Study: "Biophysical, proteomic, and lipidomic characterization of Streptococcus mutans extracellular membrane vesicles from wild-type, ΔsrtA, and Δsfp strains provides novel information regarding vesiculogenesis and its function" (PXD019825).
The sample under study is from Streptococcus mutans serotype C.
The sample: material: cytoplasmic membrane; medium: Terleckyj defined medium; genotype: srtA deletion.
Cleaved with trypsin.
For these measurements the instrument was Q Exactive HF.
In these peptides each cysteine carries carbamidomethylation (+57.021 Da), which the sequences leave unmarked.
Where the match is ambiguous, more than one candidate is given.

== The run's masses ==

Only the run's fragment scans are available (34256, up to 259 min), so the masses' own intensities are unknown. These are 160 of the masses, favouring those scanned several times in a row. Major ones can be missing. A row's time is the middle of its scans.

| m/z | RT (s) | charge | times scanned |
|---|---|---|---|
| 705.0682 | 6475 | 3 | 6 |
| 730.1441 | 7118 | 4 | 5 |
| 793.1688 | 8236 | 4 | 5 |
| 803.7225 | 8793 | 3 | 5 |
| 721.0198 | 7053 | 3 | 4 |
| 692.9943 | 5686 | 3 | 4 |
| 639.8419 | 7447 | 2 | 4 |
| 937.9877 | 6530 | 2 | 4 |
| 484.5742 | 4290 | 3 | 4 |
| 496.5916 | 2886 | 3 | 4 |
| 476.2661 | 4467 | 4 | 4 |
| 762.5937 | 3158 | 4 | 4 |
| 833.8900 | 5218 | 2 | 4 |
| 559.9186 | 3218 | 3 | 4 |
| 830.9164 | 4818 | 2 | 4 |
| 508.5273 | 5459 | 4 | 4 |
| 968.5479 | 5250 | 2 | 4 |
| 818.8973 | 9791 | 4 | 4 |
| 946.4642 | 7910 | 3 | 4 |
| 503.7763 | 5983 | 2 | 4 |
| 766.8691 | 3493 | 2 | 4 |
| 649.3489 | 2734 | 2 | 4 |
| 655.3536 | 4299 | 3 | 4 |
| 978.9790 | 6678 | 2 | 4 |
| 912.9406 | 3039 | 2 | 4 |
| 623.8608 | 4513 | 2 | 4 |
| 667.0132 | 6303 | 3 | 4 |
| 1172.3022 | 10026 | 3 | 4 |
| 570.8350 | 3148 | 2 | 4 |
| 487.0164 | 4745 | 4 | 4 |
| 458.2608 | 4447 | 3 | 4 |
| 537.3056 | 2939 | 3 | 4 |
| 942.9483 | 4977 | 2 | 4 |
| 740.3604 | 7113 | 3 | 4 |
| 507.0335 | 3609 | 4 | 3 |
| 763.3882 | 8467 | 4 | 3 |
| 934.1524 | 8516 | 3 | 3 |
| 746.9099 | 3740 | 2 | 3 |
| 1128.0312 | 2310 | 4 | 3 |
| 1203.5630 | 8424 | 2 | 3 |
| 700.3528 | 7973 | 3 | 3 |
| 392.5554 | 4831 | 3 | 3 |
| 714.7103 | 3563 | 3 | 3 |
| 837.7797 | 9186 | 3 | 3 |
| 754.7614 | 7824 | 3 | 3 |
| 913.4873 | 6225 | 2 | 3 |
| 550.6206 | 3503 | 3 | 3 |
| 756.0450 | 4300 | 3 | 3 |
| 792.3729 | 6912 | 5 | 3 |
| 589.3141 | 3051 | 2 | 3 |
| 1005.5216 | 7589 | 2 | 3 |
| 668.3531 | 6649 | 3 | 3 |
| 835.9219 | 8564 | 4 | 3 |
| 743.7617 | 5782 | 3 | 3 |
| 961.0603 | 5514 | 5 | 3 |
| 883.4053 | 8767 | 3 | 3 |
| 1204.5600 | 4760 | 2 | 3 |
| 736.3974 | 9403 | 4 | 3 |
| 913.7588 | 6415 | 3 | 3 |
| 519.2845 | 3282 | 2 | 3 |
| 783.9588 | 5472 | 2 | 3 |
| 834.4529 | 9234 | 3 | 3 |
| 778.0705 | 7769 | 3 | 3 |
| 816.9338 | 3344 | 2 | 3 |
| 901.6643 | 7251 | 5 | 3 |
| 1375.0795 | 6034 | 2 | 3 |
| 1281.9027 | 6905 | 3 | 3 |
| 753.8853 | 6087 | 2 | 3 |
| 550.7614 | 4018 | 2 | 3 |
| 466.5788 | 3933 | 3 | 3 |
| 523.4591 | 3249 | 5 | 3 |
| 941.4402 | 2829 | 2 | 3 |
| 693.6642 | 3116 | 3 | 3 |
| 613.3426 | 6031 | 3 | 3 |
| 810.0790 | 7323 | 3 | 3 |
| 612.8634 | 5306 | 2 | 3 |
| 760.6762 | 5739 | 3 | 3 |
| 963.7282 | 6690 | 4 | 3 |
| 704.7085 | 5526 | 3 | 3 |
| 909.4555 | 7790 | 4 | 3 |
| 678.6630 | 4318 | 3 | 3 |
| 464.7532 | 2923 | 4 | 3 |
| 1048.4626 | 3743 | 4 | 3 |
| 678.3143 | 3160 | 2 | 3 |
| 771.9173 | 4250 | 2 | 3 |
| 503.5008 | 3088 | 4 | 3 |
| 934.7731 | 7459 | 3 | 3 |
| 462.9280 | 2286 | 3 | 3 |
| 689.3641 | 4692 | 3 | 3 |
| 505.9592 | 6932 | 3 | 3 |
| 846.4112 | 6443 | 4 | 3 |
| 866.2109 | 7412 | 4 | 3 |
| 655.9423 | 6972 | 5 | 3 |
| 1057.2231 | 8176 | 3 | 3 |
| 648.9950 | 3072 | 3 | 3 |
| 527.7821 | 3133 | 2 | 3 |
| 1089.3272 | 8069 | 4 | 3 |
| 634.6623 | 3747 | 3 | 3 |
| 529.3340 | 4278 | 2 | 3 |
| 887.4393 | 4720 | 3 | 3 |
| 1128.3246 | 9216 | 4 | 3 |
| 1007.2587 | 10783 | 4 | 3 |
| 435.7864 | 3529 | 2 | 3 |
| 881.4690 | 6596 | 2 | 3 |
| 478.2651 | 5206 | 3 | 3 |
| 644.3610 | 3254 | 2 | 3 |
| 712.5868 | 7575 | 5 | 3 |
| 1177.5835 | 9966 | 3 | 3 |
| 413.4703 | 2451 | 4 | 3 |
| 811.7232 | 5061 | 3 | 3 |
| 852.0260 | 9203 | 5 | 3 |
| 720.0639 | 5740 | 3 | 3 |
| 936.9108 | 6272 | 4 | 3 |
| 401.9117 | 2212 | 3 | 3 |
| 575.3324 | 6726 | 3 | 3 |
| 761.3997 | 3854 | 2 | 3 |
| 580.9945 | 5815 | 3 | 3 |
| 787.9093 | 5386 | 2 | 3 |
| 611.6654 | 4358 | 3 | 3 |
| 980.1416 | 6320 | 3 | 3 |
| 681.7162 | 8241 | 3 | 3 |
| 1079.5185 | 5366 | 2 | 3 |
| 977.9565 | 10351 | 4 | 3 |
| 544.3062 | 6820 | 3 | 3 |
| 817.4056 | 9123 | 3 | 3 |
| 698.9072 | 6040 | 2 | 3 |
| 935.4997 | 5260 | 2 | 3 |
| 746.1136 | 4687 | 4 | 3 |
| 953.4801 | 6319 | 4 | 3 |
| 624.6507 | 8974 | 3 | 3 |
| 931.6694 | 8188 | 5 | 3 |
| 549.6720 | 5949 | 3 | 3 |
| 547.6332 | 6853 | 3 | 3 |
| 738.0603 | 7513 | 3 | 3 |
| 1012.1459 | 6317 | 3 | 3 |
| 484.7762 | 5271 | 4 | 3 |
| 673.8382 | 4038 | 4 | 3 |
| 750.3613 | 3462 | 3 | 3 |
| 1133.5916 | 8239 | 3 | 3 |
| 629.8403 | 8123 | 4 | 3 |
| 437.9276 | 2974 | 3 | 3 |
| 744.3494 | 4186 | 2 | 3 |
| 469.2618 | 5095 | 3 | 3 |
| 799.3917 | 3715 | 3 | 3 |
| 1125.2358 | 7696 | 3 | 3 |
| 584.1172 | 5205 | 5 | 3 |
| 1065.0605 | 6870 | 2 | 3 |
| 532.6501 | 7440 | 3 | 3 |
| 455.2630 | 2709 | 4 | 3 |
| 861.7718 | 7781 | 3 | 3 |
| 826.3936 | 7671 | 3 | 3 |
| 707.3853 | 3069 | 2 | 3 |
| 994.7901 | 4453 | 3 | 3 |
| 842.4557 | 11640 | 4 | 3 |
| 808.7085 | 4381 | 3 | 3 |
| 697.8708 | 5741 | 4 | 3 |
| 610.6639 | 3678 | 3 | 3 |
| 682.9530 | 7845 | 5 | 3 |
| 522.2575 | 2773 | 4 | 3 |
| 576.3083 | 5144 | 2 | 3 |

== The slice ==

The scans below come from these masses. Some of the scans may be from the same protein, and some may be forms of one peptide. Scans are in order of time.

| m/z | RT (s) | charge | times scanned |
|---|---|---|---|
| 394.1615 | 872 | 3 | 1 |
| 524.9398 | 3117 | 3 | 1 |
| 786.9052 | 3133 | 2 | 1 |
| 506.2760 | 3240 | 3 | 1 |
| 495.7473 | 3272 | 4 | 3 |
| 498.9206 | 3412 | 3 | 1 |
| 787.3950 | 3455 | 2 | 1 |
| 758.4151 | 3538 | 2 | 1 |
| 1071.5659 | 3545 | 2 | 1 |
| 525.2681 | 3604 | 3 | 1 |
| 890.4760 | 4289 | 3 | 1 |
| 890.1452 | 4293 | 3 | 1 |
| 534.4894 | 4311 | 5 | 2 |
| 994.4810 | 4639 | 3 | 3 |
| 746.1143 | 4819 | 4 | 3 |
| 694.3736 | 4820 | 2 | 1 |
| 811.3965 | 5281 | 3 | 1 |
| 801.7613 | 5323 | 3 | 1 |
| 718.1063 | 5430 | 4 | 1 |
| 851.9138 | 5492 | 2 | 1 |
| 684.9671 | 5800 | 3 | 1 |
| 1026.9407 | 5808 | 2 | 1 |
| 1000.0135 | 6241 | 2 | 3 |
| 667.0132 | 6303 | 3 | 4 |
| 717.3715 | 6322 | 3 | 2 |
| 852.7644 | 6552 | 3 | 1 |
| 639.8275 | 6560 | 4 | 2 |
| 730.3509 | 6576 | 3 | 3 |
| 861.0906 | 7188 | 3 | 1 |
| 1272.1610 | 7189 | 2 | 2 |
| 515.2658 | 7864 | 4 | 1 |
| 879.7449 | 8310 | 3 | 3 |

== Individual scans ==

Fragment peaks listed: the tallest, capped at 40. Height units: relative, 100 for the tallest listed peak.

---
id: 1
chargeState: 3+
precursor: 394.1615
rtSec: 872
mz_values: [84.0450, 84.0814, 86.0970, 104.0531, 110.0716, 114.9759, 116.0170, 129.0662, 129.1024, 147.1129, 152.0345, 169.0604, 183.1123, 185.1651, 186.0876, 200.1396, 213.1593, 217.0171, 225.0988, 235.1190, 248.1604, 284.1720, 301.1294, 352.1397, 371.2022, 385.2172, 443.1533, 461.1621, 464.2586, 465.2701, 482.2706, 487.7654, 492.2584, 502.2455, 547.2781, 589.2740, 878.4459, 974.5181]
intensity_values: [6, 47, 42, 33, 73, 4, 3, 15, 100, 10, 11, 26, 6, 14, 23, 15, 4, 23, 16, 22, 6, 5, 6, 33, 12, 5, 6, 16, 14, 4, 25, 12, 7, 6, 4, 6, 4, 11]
Suggested sequence: HYCMSMSHK
How sure: 99%
Protein: Formate acetyltransferase (pfl, Q59934)
Fragment matches:
147.11	y1
284.17	y2
371.20	y3
502.25	y4
589.27	y5
301.13	b2
461.16	b3
129.10	y1-H2O
443.15	b3-H2O
84.08	K-NH3 immonium
104.05	M immonium
110.07	H immonium

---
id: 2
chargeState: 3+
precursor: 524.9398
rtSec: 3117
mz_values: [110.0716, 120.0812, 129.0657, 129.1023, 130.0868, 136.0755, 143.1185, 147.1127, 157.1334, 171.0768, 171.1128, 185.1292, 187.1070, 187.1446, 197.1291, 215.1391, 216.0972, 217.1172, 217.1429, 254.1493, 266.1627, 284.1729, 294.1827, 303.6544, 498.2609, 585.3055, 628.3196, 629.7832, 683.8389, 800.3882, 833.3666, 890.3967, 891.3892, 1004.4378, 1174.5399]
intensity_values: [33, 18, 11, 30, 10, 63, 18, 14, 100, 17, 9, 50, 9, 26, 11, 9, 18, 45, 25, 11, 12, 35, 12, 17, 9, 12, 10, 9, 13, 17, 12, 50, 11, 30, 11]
Suggested sequence: ALLTGLNGGYDDVHK
How sure: 99%
Protein: Formate acetyltransferase (pfl, Q59934)
Fragment matches:
147.11	y1
284.17	y2
498.26	y4
833.37	y7
890.40	y8
1004.44	y9
1174.54	y11
185.13	b2
129.10	y1-H2O
130.09	y1-NH3
629.78	y12-NH3++
157.13	a2
143.12	GL-CO internal
171.11	GL internal
187.14	LT-CO internal
197.13	LT-H2O internal
215.14	LT internal
110.07	H immonium
136.08	Y immonium

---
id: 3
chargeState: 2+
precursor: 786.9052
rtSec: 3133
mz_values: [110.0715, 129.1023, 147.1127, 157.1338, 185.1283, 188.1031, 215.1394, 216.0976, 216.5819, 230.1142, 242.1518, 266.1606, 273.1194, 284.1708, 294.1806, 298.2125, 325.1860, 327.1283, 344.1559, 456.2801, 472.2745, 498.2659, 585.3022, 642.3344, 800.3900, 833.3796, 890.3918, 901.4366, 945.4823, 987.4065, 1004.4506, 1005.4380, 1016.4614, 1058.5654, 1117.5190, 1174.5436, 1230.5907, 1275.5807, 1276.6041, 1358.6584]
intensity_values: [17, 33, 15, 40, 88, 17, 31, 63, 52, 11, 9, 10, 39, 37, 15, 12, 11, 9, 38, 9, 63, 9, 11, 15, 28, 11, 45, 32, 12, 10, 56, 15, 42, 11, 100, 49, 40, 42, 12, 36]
Same neutral mass as scan 2, at another charge and at about the same time. The peaks in common include that scan's b2, y1, y2, y4, y7, y8, y9 and y11.
Suggested sequence: ALLTGLNGGYDDVHK
How sure: 99%
Protein: Formate acetyltransferase (pfl, Q59934)
Fragment matches:
147.11	y1
284.17	y2
498.27	y4
833.38	y7
890.39	y8
1004.45	y9
1117.52	y10
1174.54	y11
1275.58	y12
185.13	b2
298.21	b3
456.28	b5
129.10	y1-H2O
266.16	y2-H2O
987.41	y9-NH3
157.13	a2
215.14	LT internal
110.07	H immonium
Apparently also in the isolation window: NTGALTDTSQYQFK [z=2] - b2 216.10, b3 273.12, y2 294.18, b4 344.16, y4 585.30, y6 800.39, y7 901.44, y8 1016.46, y10 1230.59, y12 1358.66

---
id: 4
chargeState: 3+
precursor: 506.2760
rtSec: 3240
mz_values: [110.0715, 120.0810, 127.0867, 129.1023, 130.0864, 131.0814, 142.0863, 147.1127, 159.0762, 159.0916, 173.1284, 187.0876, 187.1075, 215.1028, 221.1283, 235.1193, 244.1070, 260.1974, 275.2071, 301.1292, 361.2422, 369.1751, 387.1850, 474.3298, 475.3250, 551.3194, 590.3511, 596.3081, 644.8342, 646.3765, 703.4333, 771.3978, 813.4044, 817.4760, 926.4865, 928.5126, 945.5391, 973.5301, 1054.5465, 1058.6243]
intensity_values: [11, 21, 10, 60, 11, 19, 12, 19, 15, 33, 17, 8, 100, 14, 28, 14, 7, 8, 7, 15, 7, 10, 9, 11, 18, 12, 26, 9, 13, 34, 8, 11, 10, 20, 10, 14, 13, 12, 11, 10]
Suggested sequence: ASGGWLQNLN(deam)SLKK
How sure: 99%
Protein: Formate acetyltransferase (pfl, Q59934)
Fragment matches:
147.11	y1
275.21	y2
475.33	y4
590.35	y5
703.43	y6
817.48	y7
945.54	y8
1058.62	y9
159.08	b2
129.10	y1-H2O
130.09	y1-NH3
928.51	y8-NH3
131.08	a2
301.13	GGW internal
159.09	W immonium

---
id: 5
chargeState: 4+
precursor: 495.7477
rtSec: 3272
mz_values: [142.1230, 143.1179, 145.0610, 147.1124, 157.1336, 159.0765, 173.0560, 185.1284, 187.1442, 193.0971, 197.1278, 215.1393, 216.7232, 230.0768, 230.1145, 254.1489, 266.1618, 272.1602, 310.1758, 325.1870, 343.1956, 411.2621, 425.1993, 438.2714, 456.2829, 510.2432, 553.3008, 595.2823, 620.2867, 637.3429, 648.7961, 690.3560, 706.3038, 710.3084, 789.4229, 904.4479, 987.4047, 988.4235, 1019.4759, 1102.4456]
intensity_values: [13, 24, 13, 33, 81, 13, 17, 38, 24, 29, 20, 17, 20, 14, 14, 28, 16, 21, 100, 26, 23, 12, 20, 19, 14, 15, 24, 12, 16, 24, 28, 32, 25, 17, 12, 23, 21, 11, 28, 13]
Against scan 3, the neutral mass is about 407.17 Da heavier. The peaks in common include scan 3's b2, b5 and y1.
Suggested sequence: ALLTGLN(deam)GGYDDVHKDYK
How sure: 98%
Protein: Formate acetyltransferase (pfl, Q59934)
Fragment matches:
147.11	y1
310.18	y2
425.20	y3
553.30	y4
690.36	y5
789.42	y6
904.45	y7
1019.48	y8
510.24	y8++
620.29	y10++
648.80	y11++
706.30	y12++
185.13	b2
456.28	b5
438.27	b5-H2O
157.13	a2
145.06	N(deam)G-CO internal
159.08	TG internal
173.06	N(deam)G internal
187.14	LT-CO internal
197.13	LT-H2O internal
215.14	LT internal
230.08	N(deam)GG internal
254.15	LTG-H2O internal
266.16	HK internal
272.16	LTG internal

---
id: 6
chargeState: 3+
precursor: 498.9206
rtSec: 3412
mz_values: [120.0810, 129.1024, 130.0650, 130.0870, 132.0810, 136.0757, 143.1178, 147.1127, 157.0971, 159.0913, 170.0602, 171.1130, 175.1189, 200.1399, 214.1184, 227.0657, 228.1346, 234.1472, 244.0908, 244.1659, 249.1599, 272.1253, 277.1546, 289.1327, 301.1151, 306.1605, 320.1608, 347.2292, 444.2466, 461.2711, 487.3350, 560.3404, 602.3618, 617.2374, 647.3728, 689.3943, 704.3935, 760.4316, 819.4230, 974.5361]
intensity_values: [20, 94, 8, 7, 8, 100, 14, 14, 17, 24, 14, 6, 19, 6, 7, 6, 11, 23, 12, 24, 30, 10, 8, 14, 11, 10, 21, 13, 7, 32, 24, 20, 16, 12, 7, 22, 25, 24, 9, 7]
Suggested sequence: GVYLNEDGSVNLSK
How sure: 99%
Protein: Formate acetyltransferase (pfl, Q59934)
Fragment matches:
147.11	y1
234.15	y2
347.23	y3
461.27	y4
560.34	y5
647.37	y6
704.39	y7
819.42	y8
157.10	b2
320.16	b3
130.09	y1-NH3
444.25	y4-NH3
129.10	a2
200.14	LN-CO internal
214.12	VN internal
228.13	LN internal
244.09	NE internal
249.16	YL-CO internal
277.15	YL internal
136.08	Y immonium

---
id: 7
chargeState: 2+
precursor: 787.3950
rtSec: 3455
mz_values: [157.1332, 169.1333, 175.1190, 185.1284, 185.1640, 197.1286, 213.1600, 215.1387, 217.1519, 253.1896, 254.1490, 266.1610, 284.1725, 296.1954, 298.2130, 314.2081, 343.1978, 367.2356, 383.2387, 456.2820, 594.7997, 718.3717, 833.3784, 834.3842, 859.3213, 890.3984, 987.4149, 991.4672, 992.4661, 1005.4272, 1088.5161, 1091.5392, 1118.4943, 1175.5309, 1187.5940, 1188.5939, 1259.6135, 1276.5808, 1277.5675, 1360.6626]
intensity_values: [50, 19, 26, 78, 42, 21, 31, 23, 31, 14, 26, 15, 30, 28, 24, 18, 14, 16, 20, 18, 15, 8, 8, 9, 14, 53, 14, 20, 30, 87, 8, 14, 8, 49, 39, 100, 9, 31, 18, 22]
Compared with scan 2, this peptide measures about 0.98 Da heavier. Recurring here: that scan's b2, y2, y7 and y8. Moved by the same mass: that scan's y9 to 1005.43, y11 to 1175.53.
Suggested sequence: ALLTGLN(deam)GGYDDVHK
How sure: 99%
Protein: Formate acetyltransferase (pfl, Q59934)
Fragment matches:
284.17	y2
383.24	y3
833.38	y7
890.40	y8
1005.43	y9
1175.53	y11
1276.58	y12
185.13	b2
298.21	b3
456.28	b5
266.16	y2-H2O
987.41	y9-H2O
157.13	a2
197.13	LT-H2O internal
215.14	LT internal
834.38	y7 iso1

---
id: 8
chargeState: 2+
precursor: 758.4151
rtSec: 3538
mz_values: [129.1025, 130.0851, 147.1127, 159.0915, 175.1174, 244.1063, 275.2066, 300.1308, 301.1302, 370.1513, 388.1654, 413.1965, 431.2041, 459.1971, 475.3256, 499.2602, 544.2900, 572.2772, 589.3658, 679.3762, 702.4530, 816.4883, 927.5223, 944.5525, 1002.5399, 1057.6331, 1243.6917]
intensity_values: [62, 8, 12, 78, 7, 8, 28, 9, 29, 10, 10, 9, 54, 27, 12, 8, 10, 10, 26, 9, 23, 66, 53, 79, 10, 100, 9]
Against scan 4, this peptide measures about 0.99 Da lighter. Shared peaks include scan 4's y1, y2 and y4. Moved by the same mass: that scan's y5 to 589.37, y6 to 702.45, y7 to 816.49, y8 to 944.55, y9 to 1057.63.
Suggested sequence: ASGGWLQNLNSLKK
How sure: 99%
Protein: Formate acetyltransferase (pfl, Q59934)
Fragment matches:
147.11	y1
275.21	y2
475.33	y4
589.37	y5
702.45	y6
816.49	y7
944.55	y8
1057.63	y9
1243.69	y10
679.38	y12++
459.20	b5
572.28	b6
129.10	y1-H2O
130.09	y1-NH3
927.52	y8-NH3
431.20	a5
544.29	a6
244.11	GW internal
301.13	GGW internal
159.09	W immonium

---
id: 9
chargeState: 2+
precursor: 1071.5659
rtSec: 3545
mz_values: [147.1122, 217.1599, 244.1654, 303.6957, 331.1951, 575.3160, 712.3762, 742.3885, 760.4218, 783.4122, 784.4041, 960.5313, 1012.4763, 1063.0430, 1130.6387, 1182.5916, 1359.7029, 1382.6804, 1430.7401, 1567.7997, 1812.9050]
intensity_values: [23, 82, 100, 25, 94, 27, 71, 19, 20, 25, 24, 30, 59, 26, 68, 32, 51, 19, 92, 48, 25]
Suggested sequence: KLDFAHANDGISLTTQVSPK
How sure: 99%
Protein: Formate acetyltransferase (pfl, Q59934)
Fragment matches:
147.11	y1
244.17	y2
331.20	y3
760.42	y7
960.53	y9
1130.64	y11
1359.70	y13
1430.74	y14
1567.80	y15
784.40	y15++
575.32	b5
712.38	b6
783.41	b7
1012.48	b9
1182.59	b11
1063.04	precursor-NH3++

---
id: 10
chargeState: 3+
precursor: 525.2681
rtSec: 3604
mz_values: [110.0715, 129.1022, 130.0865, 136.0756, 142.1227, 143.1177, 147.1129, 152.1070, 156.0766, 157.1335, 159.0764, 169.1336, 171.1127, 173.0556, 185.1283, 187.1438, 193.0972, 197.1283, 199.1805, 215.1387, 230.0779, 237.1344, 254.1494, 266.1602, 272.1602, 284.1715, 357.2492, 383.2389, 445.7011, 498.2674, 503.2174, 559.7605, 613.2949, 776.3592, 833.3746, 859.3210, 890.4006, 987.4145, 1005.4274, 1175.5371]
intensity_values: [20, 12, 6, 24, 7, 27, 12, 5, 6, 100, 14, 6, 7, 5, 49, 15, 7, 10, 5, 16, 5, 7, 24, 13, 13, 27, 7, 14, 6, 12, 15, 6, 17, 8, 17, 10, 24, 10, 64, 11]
Same neutral mass as scan 7, at another charge, but 2 min later. Shared peaks include scan 7's b2, y2, y3, y7, y8, y9 and y11.
Suggested sequence: ALLTGLN(deam)GGYDDVHK
How sure: 99%
Protein: Formate acetyltransferase (pfl, Q59934)
Fragment matches:
147.11	y1
284.17	y2
383.24	y3
498.27	y4
613.29	y5
776.36	y6
833.37	y7
890.40	y8
445.70	y8++
1005.43	y9
503.22	y9++
559.76	y10++
1175.54	y11
185.13	b2
129.10	y1-H2O
130.09	y1-NH3
266.16	y2-H2O
987.41	y9-H2O
157.13	a2
143.12	GL-CO internal
159.08	TG internal
171.11	GL internal
173.06	N(deam)G internal
187.14	LT-CO internal
197.13	LT-H2O internal
215.14	LT internal
230.08	N(deam)GG internal
237.13	VH internal
254.15	LTG-H2O internal
272.16	LTG internal
110.07	H immonium
136.08	Y immonium

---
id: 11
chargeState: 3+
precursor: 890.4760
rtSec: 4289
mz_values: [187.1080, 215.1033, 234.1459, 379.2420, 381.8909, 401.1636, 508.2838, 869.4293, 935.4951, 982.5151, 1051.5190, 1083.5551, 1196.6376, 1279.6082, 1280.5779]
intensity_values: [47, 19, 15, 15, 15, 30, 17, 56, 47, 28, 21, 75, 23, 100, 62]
Suggested sequence: HKLYKDSEATVSLLTITSNVAYSK as its M+1 isotope
How sure: 90%
Protein: Formate acetyltransferase (pfl, Q59934)
Fragment matches:
234.15	y2
869.43	y8
982.52	y9
1083.56	y10
1196.64	y11
379.24	b3

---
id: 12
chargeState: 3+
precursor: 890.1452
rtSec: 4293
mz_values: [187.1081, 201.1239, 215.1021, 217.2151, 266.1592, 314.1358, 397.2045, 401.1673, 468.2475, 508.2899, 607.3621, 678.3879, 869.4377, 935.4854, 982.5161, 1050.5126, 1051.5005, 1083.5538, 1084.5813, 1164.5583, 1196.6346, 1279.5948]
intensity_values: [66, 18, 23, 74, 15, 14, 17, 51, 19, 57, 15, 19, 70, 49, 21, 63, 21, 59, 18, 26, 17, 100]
Suggested sequence: HKLYKDSEATVSLLTITSNVAYSK
How sure: 90%
Protein: Formate acetyltransferase (pfl, Q59934)
Fragment matches:
397.20	y3
468.25	y4
869.44	y8
982.52	y9
1083.55	y10
1196.63	y11
266.16	b2

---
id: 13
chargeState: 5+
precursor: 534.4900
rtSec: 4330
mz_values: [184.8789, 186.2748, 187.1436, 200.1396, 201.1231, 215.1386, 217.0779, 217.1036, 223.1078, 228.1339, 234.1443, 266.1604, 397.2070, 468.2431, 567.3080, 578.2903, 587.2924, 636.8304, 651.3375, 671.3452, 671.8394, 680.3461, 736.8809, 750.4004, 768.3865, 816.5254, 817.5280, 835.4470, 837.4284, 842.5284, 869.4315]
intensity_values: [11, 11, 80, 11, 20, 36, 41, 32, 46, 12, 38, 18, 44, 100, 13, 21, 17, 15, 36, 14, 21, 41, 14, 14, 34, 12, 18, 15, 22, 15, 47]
Same neutral mass as scan 12, in a different charge state. The peaks in common include that scan's b2, y3, y4 and y8.
Suggested sequence: HKLYKDSEATVSLLTITSNVAYSK
How sure: 90%
Protein: Formate acetyltransferase (pfl, Q59934)
Fragment matches:
234.14	y2
397.21	y3
468.24	y4
567.31	y5
768.39	y7
869.43	y8
266.16	b2
587.29	b10++
636.83	b11++
680.35	b12++
736.88	b13++
578.29	b10-H2O++
671.35	b12-H2O++
671.84	b12-NH3++
835.45	b15-NH3++
187.14	LT-CO internal
201.12	TV internal
215.14	LT internal

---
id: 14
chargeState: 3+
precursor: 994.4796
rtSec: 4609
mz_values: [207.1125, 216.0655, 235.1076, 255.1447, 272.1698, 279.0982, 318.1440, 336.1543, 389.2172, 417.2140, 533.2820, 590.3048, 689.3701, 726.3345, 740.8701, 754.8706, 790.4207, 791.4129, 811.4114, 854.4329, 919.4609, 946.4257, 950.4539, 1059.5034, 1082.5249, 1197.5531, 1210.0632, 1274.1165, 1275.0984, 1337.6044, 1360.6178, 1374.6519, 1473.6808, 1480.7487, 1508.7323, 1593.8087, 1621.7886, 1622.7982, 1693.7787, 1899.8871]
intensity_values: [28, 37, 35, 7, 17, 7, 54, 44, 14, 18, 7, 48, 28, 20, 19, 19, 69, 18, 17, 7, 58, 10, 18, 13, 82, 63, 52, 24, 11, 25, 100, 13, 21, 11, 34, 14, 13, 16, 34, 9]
Suggested sequence: YATVKPIRDEDGYIYDYETVGNFPR
How sure: 99%
Protein: Formate acetyltransferase (pfl, Q59934)
Fragment matches:
272.17	y2
533.28	y4
590.30	y5
689.37	y6
790.42	y7
919.46	y8
1082.52	y9
1197.55	y10
1360.62	y11
1473.68	y12
1693.78	y14
1210.06	y20++
1274.12	y21++
235.11	b2
336.15	b3
1508.73	b13
754.87	b13++
811.41	b14++
1899.89	b16
950.45	b16++
255.14	y2-NH3
318.14	b3-H2O
417.21	b4-H2O
207.11	a2
1480.75	a13
279.10	YD internal
726.33	PIRDED internal

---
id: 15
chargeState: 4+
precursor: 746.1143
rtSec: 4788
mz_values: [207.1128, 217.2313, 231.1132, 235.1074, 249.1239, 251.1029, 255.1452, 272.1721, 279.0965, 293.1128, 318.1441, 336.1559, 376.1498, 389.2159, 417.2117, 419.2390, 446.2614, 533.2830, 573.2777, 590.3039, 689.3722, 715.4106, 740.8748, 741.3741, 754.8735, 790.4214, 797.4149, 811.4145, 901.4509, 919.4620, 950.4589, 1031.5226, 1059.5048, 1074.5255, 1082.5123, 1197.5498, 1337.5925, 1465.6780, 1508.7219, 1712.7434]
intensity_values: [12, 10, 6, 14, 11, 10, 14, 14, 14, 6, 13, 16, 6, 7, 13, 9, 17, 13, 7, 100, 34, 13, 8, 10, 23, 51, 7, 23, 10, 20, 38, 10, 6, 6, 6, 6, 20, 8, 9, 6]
Same neutral mass as scan 14, at another charge, but 3 min later. Recurring here: that scan's b16++, y2, y4, y5, y6, y7, y8 and y10.
Suggested sequence: YATVKPIRDEDGYIYDYETVGNFPR
How sure: 99%
Protein: Formate acetyltransferase (pfl, Q59934)
Fragment matches:
272.17	y2
419.24	y3
533.28	y4
590.30	y5
689.37	y6
790.42	y7
919.46	y8
1197.55	y10
235.11	b2
336.16	b3
1508.72	b13
754.87	b13++
811.41	b14++
950.46	b16++
255.15	y2-NH3
573.28	y5-NH3
901.45	y8-H2O
318.14	b3-H2O
417.21	b4-H2O
207.11	a2
251.10	YD-CO internal
279.10	YD internal
293.11	YE internal

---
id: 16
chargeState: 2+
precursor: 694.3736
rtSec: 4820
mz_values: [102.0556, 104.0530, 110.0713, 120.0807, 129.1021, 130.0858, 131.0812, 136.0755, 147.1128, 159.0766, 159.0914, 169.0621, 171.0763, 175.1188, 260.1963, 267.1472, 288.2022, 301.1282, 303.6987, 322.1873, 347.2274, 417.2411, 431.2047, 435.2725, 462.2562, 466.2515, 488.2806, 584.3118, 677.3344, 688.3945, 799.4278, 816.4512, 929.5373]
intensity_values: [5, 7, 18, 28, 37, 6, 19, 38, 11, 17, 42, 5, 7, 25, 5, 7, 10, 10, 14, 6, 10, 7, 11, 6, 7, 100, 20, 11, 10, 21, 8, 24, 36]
Relative to scan 8, this peptide measures about 128.08 Da lighter. Recurring here: that scan's y1. Moved by the same mass: that scan's y7 to 688.39 (y6 here), y8 to 816.45 (y7 here), y9 to 929.54 (y8 here).
Suggested sequence: ASGGWLQNLNSLK
How sure: 90%
Protein: Formate acetyltransferase (pfl, Q59934)
Fragment matches:
147.11	y1
260.20	y2
347.23	y3
688.39	y6
816.45	y7
929.54	y8
159.08	b2
129.10	y1-H2O
130.09	y1-NH3
799.43	y7-NH3
131.08	a2
301.13	GGW internal
159.09	W immonium

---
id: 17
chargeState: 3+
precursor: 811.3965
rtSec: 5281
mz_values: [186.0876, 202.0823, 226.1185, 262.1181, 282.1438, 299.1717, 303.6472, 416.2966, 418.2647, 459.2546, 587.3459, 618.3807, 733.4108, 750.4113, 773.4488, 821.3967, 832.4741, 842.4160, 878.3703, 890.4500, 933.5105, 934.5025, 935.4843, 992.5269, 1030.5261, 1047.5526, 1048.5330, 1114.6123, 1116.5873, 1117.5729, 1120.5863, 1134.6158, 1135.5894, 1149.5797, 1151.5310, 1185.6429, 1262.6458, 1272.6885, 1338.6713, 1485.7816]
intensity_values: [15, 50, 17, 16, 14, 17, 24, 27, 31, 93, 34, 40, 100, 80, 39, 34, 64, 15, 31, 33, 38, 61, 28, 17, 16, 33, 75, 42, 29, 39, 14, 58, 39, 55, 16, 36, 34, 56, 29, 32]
Suggested sequence: VKANM(ox)GFGICGFSNTVDSLSAIK
How sure: 90%
Protein: Formate acetyltransferase (pfl, Q59934)
Fragment matches:
418.26	y4
618.38	y6
733.41	y7
832.47	y8
933.51	y9
1047.55	y10
1134.62	y11
1338.67	y13
821.40	b8
1151.53	b11
1030.53	y10-NH3
1116.59	y11-H2O
1117.57	y11-NH3
262.12	GFG internal

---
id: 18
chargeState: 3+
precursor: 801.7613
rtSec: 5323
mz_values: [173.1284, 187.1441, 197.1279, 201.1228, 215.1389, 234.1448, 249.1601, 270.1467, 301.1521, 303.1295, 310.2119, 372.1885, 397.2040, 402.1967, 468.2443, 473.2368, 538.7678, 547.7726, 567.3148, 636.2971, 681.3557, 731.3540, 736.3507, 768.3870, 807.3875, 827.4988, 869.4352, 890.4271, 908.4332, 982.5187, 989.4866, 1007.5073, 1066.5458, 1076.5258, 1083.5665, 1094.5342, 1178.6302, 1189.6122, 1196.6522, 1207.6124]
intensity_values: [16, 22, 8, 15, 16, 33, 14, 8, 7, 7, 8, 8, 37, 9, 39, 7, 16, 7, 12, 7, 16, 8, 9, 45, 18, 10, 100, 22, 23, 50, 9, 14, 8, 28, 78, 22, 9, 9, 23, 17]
Relative to scan 13, this peptide measures about 265.15 Da lighter. Recurring here: scan 13's y2, y3, y4, y5, y7 and y8. Moved by the same mass, divided by the ion's charge: scan 13's b12++ to 547.77 (b10++ here).
Suggested sequence: LYKDSEATVSLLTITSNVAYSK
How sure: 99%
Protein: Formate acetyltransferase (pfl, Q59934)
Fragment matches:
234.14	y2
397.20	y3
468.24	y4
567.31	y5
681.36	y6
768.39	y7
869.44	y8
982.52	y9
1083.57	y10
1196.65	y11
736.35	b6
807.39	b7
908.43	b8
1007.51	b9
1094.53	b10
547.77	b10++
1207.61	b11
1066.55	y10-NH3
1178.63	y11-H2O
890.43	b8-H2O
989.49	b9-H2O
1076.53	b10-H2O
538.77	b10-H2O++
1189.61	b11-H2O
249.16	a2
173.13	TV-CO internal
187.14	LT-CO internal
197.13	LT-H2O internal
201.12	TV internal
215.14	LT internal
301.15	SNV internal
303.13	TSN internal
372.19	SNVA internal
402.20	TSNV internal

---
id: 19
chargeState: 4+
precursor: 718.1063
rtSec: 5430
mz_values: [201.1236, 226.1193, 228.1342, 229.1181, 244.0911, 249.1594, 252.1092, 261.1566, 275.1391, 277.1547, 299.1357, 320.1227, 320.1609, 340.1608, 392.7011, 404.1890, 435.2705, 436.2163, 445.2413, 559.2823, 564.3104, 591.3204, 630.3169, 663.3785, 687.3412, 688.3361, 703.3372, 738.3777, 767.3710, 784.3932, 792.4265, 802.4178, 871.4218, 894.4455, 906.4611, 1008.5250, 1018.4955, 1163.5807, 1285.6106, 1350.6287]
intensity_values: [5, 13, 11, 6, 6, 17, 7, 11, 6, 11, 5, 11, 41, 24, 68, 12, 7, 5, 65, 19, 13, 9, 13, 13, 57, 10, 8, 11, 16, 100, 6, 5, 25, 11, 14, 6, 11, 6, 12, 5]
Suggested sequence: GVYLNEDGSVNLSKVEFFSPGANPSNK
How sure: 90%
Protein: Formate acetyltransferase (pfl, Q59934)
Fragment matches:
261.16	y2
445.24	y4
559.28	y5
630.32	y6
687.34	y7
784.39	y8
392.70	y8++
871.42	y9
436.22	y9++
1018.50	y10
320.16	b3
767.37	y8-NH3
688.34	y13-H2O++
201.12	LS internal
226.12	PGA internal
228.13	LN internal
229.12	VE internal
244.09	NE internal
249.16	YL-CO internal
277.15	YL internal
299.14	NPS internal
340.16	PGAN internal

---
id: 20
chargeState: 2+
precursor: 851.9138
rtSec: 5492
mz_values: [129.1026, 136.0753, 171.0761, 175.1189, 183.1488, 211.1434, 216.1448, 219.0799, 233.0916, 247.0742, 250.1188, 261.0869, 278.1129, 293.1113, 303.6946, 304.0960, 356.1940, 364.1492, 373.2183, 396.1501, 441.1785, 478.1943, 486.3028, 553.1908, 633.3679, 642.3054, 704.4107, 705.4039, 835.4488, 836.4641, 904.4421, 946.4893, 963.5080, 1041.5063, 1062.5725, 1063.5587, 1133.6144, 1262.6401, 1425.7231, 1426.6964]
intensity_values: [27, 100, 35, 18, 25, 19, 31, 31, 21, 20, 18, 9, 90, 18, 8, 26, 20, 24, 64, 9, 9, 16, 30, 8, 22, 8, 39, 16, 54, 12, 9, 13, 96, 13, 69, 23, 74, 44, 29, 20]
Suggested sequence: YNYEAVQMAFLPTR
How sure: 99%
Protein: Formate acetyltransferase (pfl, Q59934)
Fragment matches:
175.12	y1
373.22	y3
486.30	y4
633.37	y5
704.41	y6
835.45	y7
963.51	y8
1062.57	y9
1133.61	y10
1262.64	y11
1425.72	y12
278.11	b2
441.18	b3
356.19	y3-NH3
946.49	y8-NH3
261.09	b2-NH3
553.19	b4-NH3
250.12	a2
183.15	LP-CO internal
211.14	LP internal
293.11	YE internal
364.15	YEA internal
478.19	NYEA internal
136.08	Y immonium

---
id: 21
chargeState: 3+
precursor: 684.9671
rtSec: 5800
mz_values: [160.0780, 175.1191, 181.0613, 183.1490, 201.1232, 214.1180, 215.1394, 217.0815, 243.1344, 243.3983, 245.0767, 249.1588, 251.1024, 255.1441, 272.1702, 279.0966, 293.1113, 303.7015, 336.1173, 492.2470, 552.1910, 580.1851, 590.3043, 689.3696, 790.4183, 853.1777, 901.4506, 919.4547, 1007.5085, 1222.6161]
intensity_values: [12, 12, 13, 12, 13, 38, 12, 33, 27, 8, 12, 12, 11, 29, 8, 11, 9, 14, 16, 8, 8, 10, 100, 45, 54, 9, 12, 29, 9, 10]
Compared with scan 14, the neutral mass is about 928.54 Da lighter. The peaks in common include that scan's y2, y5, y6, y7 and y8. Moved by the same mass: scan 14's b13 to 580.19 (b5 here).
Suggested sequence: DEDGYIYDYETVGNFPR
How sure: 99%
Protein: Formate acetyltransferase (pfl, Q59934)
Fragment matches:
175.12	y1
272.17	y2
590.30	y5
689.37	y6
790.42	y7
919.45	y8
245.08	b2
580.19	b5
255.14	y2-NH3
901.45	y8-H2O
217.08	a2
552.19	a5
201.12	TV internal
251.10	YD-CO internal
279.10	YD internal
293.11	YE internal
336.12	DGY internal

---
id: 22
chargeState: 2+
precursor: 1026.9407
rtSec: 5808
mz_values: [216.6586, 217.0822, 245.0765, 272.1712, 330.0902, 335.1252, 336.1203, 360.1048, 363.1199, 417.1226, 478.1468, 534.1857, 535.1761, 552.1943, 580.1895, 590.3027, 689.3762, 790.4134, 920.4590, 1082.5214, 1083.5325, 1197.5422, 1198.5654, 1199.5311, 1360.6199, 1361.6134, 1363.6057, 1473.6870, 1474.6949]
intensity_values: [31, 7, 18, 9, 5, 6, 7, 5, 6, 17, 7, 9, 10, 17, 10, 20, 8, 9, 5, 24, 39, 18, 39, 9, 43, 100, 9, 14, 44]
Same neutral mass as scan 21, at another charge and at about the same time. Shared peaks include that scan's b2, b5, y2, y5, y6 and y7.
Suggested sequence: DEDGYIYDYETVGNFPR
How sure: 99%
Protein: Formate acetyltransferase (pfl, Q59934)
Fragment matches:
272.17	y2
590.30	y5
689.38	y6
790.41	y7
1082.52	y9
1197.54	y10
1360.62	y11
1473.69	y12
245.08	b2
360.10	b3
417.12	b4
580.19	b5
217.08	a2
552.19	a5
336.12	DGY internal

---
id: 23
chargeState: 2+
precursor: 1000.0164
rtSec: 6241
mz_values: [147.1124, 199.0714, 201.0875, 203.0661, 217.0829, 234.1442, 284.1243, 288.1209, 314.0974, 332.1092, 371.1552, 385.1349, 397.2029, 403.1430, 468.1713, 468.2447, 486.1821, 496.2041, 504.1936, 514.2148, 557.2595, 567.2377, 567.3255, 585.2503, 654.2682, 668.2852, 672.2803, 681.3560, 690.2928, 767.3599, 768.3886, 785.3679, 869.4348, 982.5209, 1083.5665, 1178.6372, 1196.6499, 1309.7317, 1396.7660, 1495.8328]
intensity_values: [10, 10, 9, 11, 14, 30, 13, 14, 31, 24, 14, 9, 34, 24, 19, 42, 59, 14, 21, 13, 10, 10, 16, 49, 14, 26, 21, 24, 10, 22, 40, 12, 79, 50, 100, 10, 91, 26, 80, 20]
Relative to scan 18, this peptide measures about 404.24 Da lighter. Shared peaks include that scan's y3, y4, y6, y7, y8, y9, y10 and y11. Moved by the same mass: that scan's b6 to 332.11 (b3 here), b7 to 403.14 (b4 here), b8 to 504.19 (b5 here), b10 to 690.29 (b7 here).
Suggested sequence: DSEATVSLLTITSNVAYSK
How sure: 99%
Protein: Formate acetyltransferase (pfl, Q59934)
Fragment matches:
147.11	y1
234.14	y2
397.20	y3
468.24	y4
681.36	y6
768.39	y7
869.43	y8
982.52	y9
1083.57	y10
1196.65	y11
1309.73	y12
1396.77	y13
1495.83	y14
203.07	b2
332.11	b3
403.14	b4
504.19	b5
690.29	b7
1178.64	y11-H2O
314.10	b3-H2O
385.13	b4-H2O
486.18	b5-H2O
585.25	b6-H2O
672.28	b7-H2O
785.37	b8-H2O
199.07	SE-H2O internal
201.09	EA internal
217.08	SE internal
288.12	SEA internal

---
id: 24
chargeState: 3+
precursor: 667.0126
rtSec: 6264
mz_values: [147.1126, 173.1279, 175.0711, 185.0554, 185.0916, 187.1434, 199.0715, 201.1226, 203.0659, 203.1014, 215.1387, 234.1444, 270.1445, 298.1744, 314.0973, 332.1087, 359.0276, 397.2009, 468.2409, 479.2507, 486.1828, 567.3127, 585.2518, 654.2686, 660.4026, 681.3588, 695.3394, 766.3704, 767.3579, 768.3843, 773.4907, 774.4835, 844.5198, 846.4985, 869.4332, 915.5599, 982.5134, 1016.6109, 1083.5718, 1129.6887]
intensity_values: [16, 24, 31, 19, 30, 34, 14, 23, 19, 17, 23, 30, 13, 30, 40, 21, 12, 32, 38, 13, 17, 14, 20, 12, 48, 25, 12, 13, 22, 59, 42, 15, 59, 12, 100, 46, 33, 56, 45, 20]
The same neutral mass as scan 23, in a different charge state and at about the same time. The peaks in common include that scan's y2, y3, y4, y6, y7, y8, y9 and y10.
Suggested sequence: DSEATVSLLTITSNVAYSK
How sure: 99%
Protein: Formate acetyltransferase (pfl, Q59934)
Fragment matches:
147.11	y1
234.14	y2
397.20	y3
468.24	y4
567.31	y5
681.36	y6
768.38	y7
869.43	y8
982.51	y9
1083.57	y10
203.07	b2
332.11	b3
185.06	b2-H2O
314.10	b3-H2O
486.18	b5-H2O
585.25	b6-H2O
175.07	a2
173.13	TV-CO internal
187.14	LT-CO internal
201.12	TV internal
215.14	LT internal

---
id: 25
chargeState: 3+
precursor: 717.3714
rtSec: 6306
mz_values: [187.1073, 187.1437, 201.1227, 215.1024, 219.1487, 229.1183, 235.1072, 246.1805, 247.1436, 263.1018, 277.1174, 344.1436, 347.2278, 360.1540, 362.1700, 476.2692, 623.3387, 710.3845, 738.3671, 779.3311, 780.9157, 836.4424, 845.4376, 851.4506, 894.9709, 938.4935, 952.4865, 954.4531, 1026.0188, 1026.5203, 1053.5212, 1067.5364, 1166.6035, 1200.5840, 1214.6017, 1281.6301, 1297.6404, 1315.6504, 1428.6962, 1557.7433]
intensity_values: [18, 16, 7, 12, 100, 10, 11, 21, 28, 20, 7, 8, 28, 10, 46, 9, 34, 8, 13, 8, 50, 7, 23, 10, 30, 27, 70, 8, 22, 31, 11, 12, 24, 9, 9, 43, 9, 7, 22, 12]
Suggested sequence: VFDVEPIRDEVLDFETVK
How sure: 99%
Protein: Formate acetyltransferase (pfl, Q59934)
Fragment matches:
246.18	y2
347.23	y3
476.27	y4
623.34	y5
738.37	y6
851.45	y7
780.92	y13++
845.44	y14++
894.97	y15++
952.49	y16++
1026.02	y17++
247.14	b2
362.17	b3
1200.58	b10
219.15	a2
187.11	DV-CO internal
201.12	TV internal
215.10	DV internal
229.12	VE internal
235.11	FD-CO internal
263.10	FD internal
277.12	FE internal
344.14	DVE internal
710.38	PIRDEV internal
1026.52	y17++ iso1

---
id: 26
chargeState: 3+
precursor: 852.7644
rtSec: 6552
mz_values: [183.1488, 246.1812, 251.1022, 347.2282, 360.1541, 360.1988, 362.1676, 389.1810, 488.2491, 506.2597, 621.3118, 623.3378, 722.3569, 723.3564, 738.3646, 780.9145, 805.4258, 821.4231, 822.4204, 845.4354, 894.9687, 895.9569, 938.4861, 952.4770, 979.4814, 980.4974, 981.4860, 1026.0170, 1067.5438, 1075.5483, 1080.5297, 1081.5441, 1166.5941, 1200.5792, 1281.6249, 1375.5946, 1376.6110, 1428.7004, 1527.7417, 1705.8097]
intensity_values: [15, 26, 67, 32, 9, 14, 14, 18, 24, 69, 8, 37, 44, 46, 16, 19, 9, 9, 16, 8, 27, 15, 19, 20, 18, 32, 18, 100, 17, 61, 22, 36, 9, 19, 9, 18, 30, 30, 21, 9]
Against scan 25, this peptide measures about 406.18 Da heavier. The peaks in common include scan 25's y3, y5, y6, y13++, y14++, y15++, y16++ and y17++.
Suggested sequence: DYKVFDVEPIRDEVLDFETVK
How sure: 99%
Protein: Formate acetyltransferase (pfl, Q59934)
Fragment matches:
246.18	y2
347.23	y3
623.34	y5
738.36	y6
780.91	y13++
845.44	y14++
894.97	y15++
952.48	y16++
1026.02	y17++
1075.55	y18++
506.26	b4
389.18	b3-H2O
488.25	b4-H2O
251.10	a2
362.17	VFD internal

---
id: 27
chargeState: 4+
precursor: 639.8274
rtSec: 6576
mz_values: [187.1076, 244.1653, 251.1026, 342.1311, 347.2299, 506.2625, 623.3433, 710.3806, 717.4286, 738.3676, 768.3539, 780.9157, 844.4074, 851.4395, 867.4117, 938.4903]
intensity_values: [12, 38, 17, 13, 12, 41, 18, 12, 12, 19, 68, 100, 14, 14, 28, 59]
Same neutral mass as scan 26, in a different charge state and at about the same time. Shared peaks include scan 26's b4, y3, y5, y6 and y13++.
Suggested sequence: DYKVFDVEPIRDEVLDFETVK
How sure: 90%
Protein: Formate acetyltransferase (pfl, Q59934)
Fragment matches:
347.23	y3
623.34	y5
738.37	y6
851.44	y7
780.92	y13++
506.26	b4
768.35	b6
867.41	b7
844.41	b14-H2O++
251.10	a2
710.38	PIRDEV internal

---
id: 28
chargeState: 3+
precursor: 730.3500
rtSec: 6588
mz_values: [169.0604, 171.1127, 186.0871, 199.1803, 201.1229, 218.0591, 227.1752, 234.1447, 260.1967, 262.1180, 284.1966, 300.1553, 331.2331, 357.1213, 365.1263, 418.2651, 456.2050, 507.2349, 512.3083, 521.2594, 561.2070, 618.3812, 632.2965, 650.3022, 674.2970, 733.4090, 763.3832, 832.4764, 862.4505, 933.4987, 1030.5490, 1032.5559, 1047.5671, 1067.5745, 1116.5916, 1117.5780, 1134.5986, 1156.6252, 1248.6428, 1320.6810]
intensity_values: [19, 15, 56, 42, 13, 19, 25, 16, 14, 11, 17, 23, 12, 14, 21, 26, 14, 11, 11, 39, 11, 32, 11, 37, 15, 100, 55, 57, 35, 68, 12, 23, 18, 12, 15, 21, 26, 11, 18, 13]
Against scan 17, the neutral mass is about 243.14 Da lighter. Recurring here: that scan's y4, y6, y7, y8, y10 and y11.
Suggested sequence: ANMGFGICGFSNTVDSLSAIK
How sure: 90%
Protein: Formate acetyltransferase (pfl, Q59934)
Fragment matches:
260.20	y2
331.23	y3
418.27	y4
618.38	y6
733.41	y7
832.48	y8
1047.57	y10
1134.60	y11
186.09	b2
201.12	y4-NH3++
1030.55	y10-NH3
1116.59	y11-H2O
1117.58	y11-NH3
1320.68	y13-H2O
169.06	b2-NH3
357.12	b4-NH3
561.21	b6-NH3
674.30	b7-NH3
171.11	GI internal
218.06	CG internal
262.12	GFG internal
365.13	CGF internal
Apparently also in the isolation window: IIGIDLGTTNSAVAVLEGTESK [z=3] - b2 227.18, y2 234.14, b3 284.20, b5 512.31, y5 521.26, y6 650.30, y7 763.38, y8 862.45, y10 1032.56, b12 1156.63

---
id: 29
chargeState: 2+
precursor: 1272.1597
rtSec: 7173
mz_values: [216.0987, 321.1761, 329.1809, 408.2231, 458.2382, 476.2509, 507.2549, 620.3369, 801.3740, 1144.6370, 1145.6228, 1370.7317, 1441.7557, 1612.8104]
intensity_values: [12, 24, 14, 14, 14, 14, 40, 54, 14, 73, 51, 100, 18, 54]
Suggested sequence: FLNTLDNIGNAPEPNLTVLWSSK
How sure: 90%
Protein: Formate acetyltransferase (pfl, Q59934)
Fragment matches:
321.18	y3
507.25	y4
620.34	y5
1144.64	y10
1370.73	y12
1441.76	y13
1612.81	y15
476.25	b4
458.24	b4-H2O
801.37	b7-NH3
216.10	NT internal
329.18	LNT internal

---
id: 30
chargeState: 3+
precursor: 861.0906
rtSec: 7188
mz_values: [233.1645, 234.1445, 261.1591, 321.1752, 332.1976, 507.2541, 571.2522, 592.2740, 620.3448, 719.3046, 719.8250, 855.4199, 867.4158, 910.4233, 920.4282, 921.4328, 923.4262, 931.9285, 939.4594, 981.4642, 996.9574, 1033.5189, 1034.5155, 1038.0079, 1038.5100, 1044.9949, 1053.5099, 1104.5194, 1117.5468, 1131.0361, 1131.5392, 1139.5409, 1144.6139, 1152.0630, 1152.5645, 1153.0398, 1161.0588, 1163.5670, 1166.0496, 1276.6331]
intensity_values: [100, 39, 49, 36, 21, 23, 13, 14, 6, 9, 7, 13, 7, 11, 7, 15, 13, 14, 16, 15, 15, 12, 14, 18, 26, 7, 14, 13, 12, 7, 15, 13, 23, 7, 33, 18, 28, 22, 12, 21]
Suggested sequence: FLNTLDNIGNAPEPNLTVLWSSK, carrying a calcium ion in place of two protons (+37.947 Da) at an undetermined site
How sure: 40%
Protein: Formate acetyltransferase (pfl, Q59934), if the peptide is right
Fragment matches:
234.14	y2
321.18	y3
507.25	y4
620.34	y5
1144.61	y10
996.96	y18++
1053.51	y19++
1161.06	y21++
261.16	b2
1044.99	y19-NH3++
1152.06	y21-H2O++
233.16	a2
855.42	precursor-NH3+++

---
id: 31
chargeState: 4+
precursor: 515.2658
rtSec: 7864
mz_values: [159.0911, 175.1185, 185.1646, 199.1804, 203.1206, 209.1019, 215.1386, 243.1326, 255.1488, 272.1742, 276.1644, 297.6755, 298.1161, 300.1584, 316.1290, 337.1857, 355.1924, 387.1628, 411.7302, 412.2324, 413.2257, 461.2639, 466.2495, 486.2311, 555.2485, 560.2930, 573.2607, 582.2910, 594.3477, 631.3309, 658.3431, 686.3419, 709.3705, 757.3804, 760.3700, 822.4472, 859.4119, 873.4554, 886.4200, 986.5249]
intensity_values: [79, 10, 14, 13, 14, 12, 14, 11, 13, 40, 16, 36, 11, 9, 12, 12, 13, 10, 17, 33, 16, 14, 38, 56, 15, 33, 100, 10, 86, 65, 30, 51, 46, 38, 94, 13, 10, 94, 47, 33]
Suggested sequence: DRVDSIAEWLLEAFHTR
How sure: 99%
Protein: Formate acetyltransferase (pfl, Q59934)
Fragment matches:
175.12	y1
276.16	y2
413.23	y3
560.29	y4
631.33	y5
760.37	y6
873.46	y7
986.52	y8
486.23	b4
573.26	b5
686.34	b6
757.38	b7
886.42	b8
555.25	b5-H2O
215.14	LE-CO internal
243.13	LE internal
298.12	EW-H2O internal
316.13	EW internal
387.16	AEW internal
159.09	W immonium

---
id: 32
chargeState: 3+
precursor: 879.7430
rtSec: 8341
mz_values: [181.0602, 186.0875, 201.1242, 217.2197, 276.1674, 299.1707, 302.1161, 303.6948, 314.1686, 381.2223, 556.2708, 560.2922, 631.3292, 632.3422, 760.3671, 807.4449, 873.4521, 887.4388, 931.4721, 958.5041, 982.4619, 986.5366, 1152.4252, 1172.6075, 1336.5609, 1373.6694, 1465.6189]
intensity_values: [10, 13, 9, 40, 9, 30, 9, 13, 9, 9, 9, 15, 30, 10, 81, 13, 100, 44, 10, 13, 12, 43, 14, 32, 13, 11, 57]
Compared with scan 31, the neutral mass is about 579.17 Da heavier. Recurring here: that scan's y2, y4, y5, y6, y7 and y8. Moved by the same mass: scan 31's b5 to 1152.43 (b10 here), b7 to 1336.56 (b12 here), b8 to 1465.62 (b13 here).
Suggested sequence: YGEDDDRVDSIAEWLLEAFHTR
How sure: 90%
Protein: Formate acetyltransferase (pfl, Q59934)
Fragment matches:
276.17	y2
560.29	y4
631.33	y5
760.37	y6
873.45	y7
986.54	y8
1172.61	y9
1152.43	b10
1336.56	b12
1465.62	b13
201.12	SI internal
314.17	IAE internal

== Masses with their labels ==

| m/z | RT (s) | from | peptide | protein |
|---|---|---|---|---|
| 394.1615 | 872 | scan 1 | HYCMSMSHK | pfl |
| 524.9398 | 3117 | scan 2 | ALLTGLNGGYDDVHK | pfl |
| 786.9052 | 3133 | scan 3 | ALLTGLNGGYDDVHK | pfl |
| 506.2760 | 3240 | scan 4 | ASGGWLQNLN(deam)SLKK | pfl |
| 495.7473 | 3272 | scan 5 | ALLTGLN(deam)GGYDDVHKDYK | pfl |
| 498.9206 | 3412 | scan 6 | GVYLNEDGSVNLSK | pfl |
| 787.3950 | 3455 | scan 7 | ALLTGLN(deam)GGYDDVHK | pfl |
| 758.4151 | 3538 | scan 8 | ASGGWLQNLNSLKK | pfl |
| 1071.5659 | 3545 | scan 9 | KLDFAHANDGISLTTQVSPK | pfl |
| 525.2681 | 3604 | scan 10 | ALLTGLN(deam)GGYDDVHK | pfl |
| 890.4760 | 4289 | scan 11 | HKLYKDSEATVSLLTITSNVAYSK as its M+1 isotope | pfl |
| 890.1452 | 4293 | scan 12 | HKLYKDSEATVSLLTITSNVAYSK | pfl |
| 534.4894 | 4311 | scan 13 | HKLYKDSEATVSLLTITSNVAYSK | pfl |
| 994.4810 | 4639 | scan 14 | YATVKPIRDEDGYIYDYETVGNFPR | pfl |
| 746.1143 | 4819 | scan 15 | YATVKPIRDEDGYIYDYETVGNFPR | pfl |
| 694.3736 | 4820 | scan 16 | ASGGWLQNLNSLK | pfl |
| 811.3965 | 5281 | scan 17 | VKANM(ox)GFGICGFSNTVDSLSAIK | pfl |
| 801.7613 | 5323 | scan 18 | LYKDSEATVSLLTITSNVAYSK | pfl |
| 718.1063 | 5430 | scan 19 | GVYLNEDGSVNLSKVEFFSPGANPSNK | pfl |
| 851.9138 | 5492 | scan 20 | YNYEAVQMAFLPTR | pfl |
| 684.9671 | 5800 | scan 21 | DEDGYIYDYETVGNFPR | pfl |
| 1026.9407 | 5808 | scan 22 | DEDGYIYDYETVGNFPR | pfl |
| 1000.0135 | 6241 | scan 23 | DSEATVSLLTITSNVAYSK | pfl |
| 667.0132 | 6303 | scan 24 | DSEATVSLLTITSNVAYSK | pfl |
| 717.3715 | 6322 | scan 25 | VFDVEPIRDEVLDFETVK | pfl |
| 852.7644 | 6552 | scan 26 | DYKVFDVEPIRDEVLDFETVK | pfl |
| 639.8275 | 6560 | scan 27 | DYKVFDVEPIRDEVLDFETVK | pfl |
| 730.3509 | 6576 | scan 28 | ANMGFGICGFSNTVDSLSAIK | pfl |
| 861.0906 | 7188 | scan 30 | FLNTLDNIGNAPEPNLTVLWSSK + a calcium ion in place of two protons (+37.947 Da) (site open) (only a guess) | pfl, if the peptide is right |
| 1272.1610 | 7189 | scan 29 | FLNTLDNIGNAPEPNLTVLWSSK | pfl |
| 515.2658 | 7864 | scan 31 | DRVDSIAEWLLEAFHTR | pfl |
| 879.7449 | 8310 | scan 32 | YGEDDDRVDSIAEWLLEAFHTR | pfl |

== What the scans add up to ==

- Scans 1, 2, 3, 4, 5, 6, 7, 8, 9, 10, 11, 12, 13, 14, 15, 16, 17, 18, 19, 20, 21, 22, 23, 24, 25, 26, 27, 28, 29, 31 and 32: 21 peptides of Formate acetyltransferase (pfl, Q59934). These scans cover residues 351-373, 380-388, 441-476, 504-587, 591-614 and 624-683 of its 775 residues. Scan 30 may belong here too.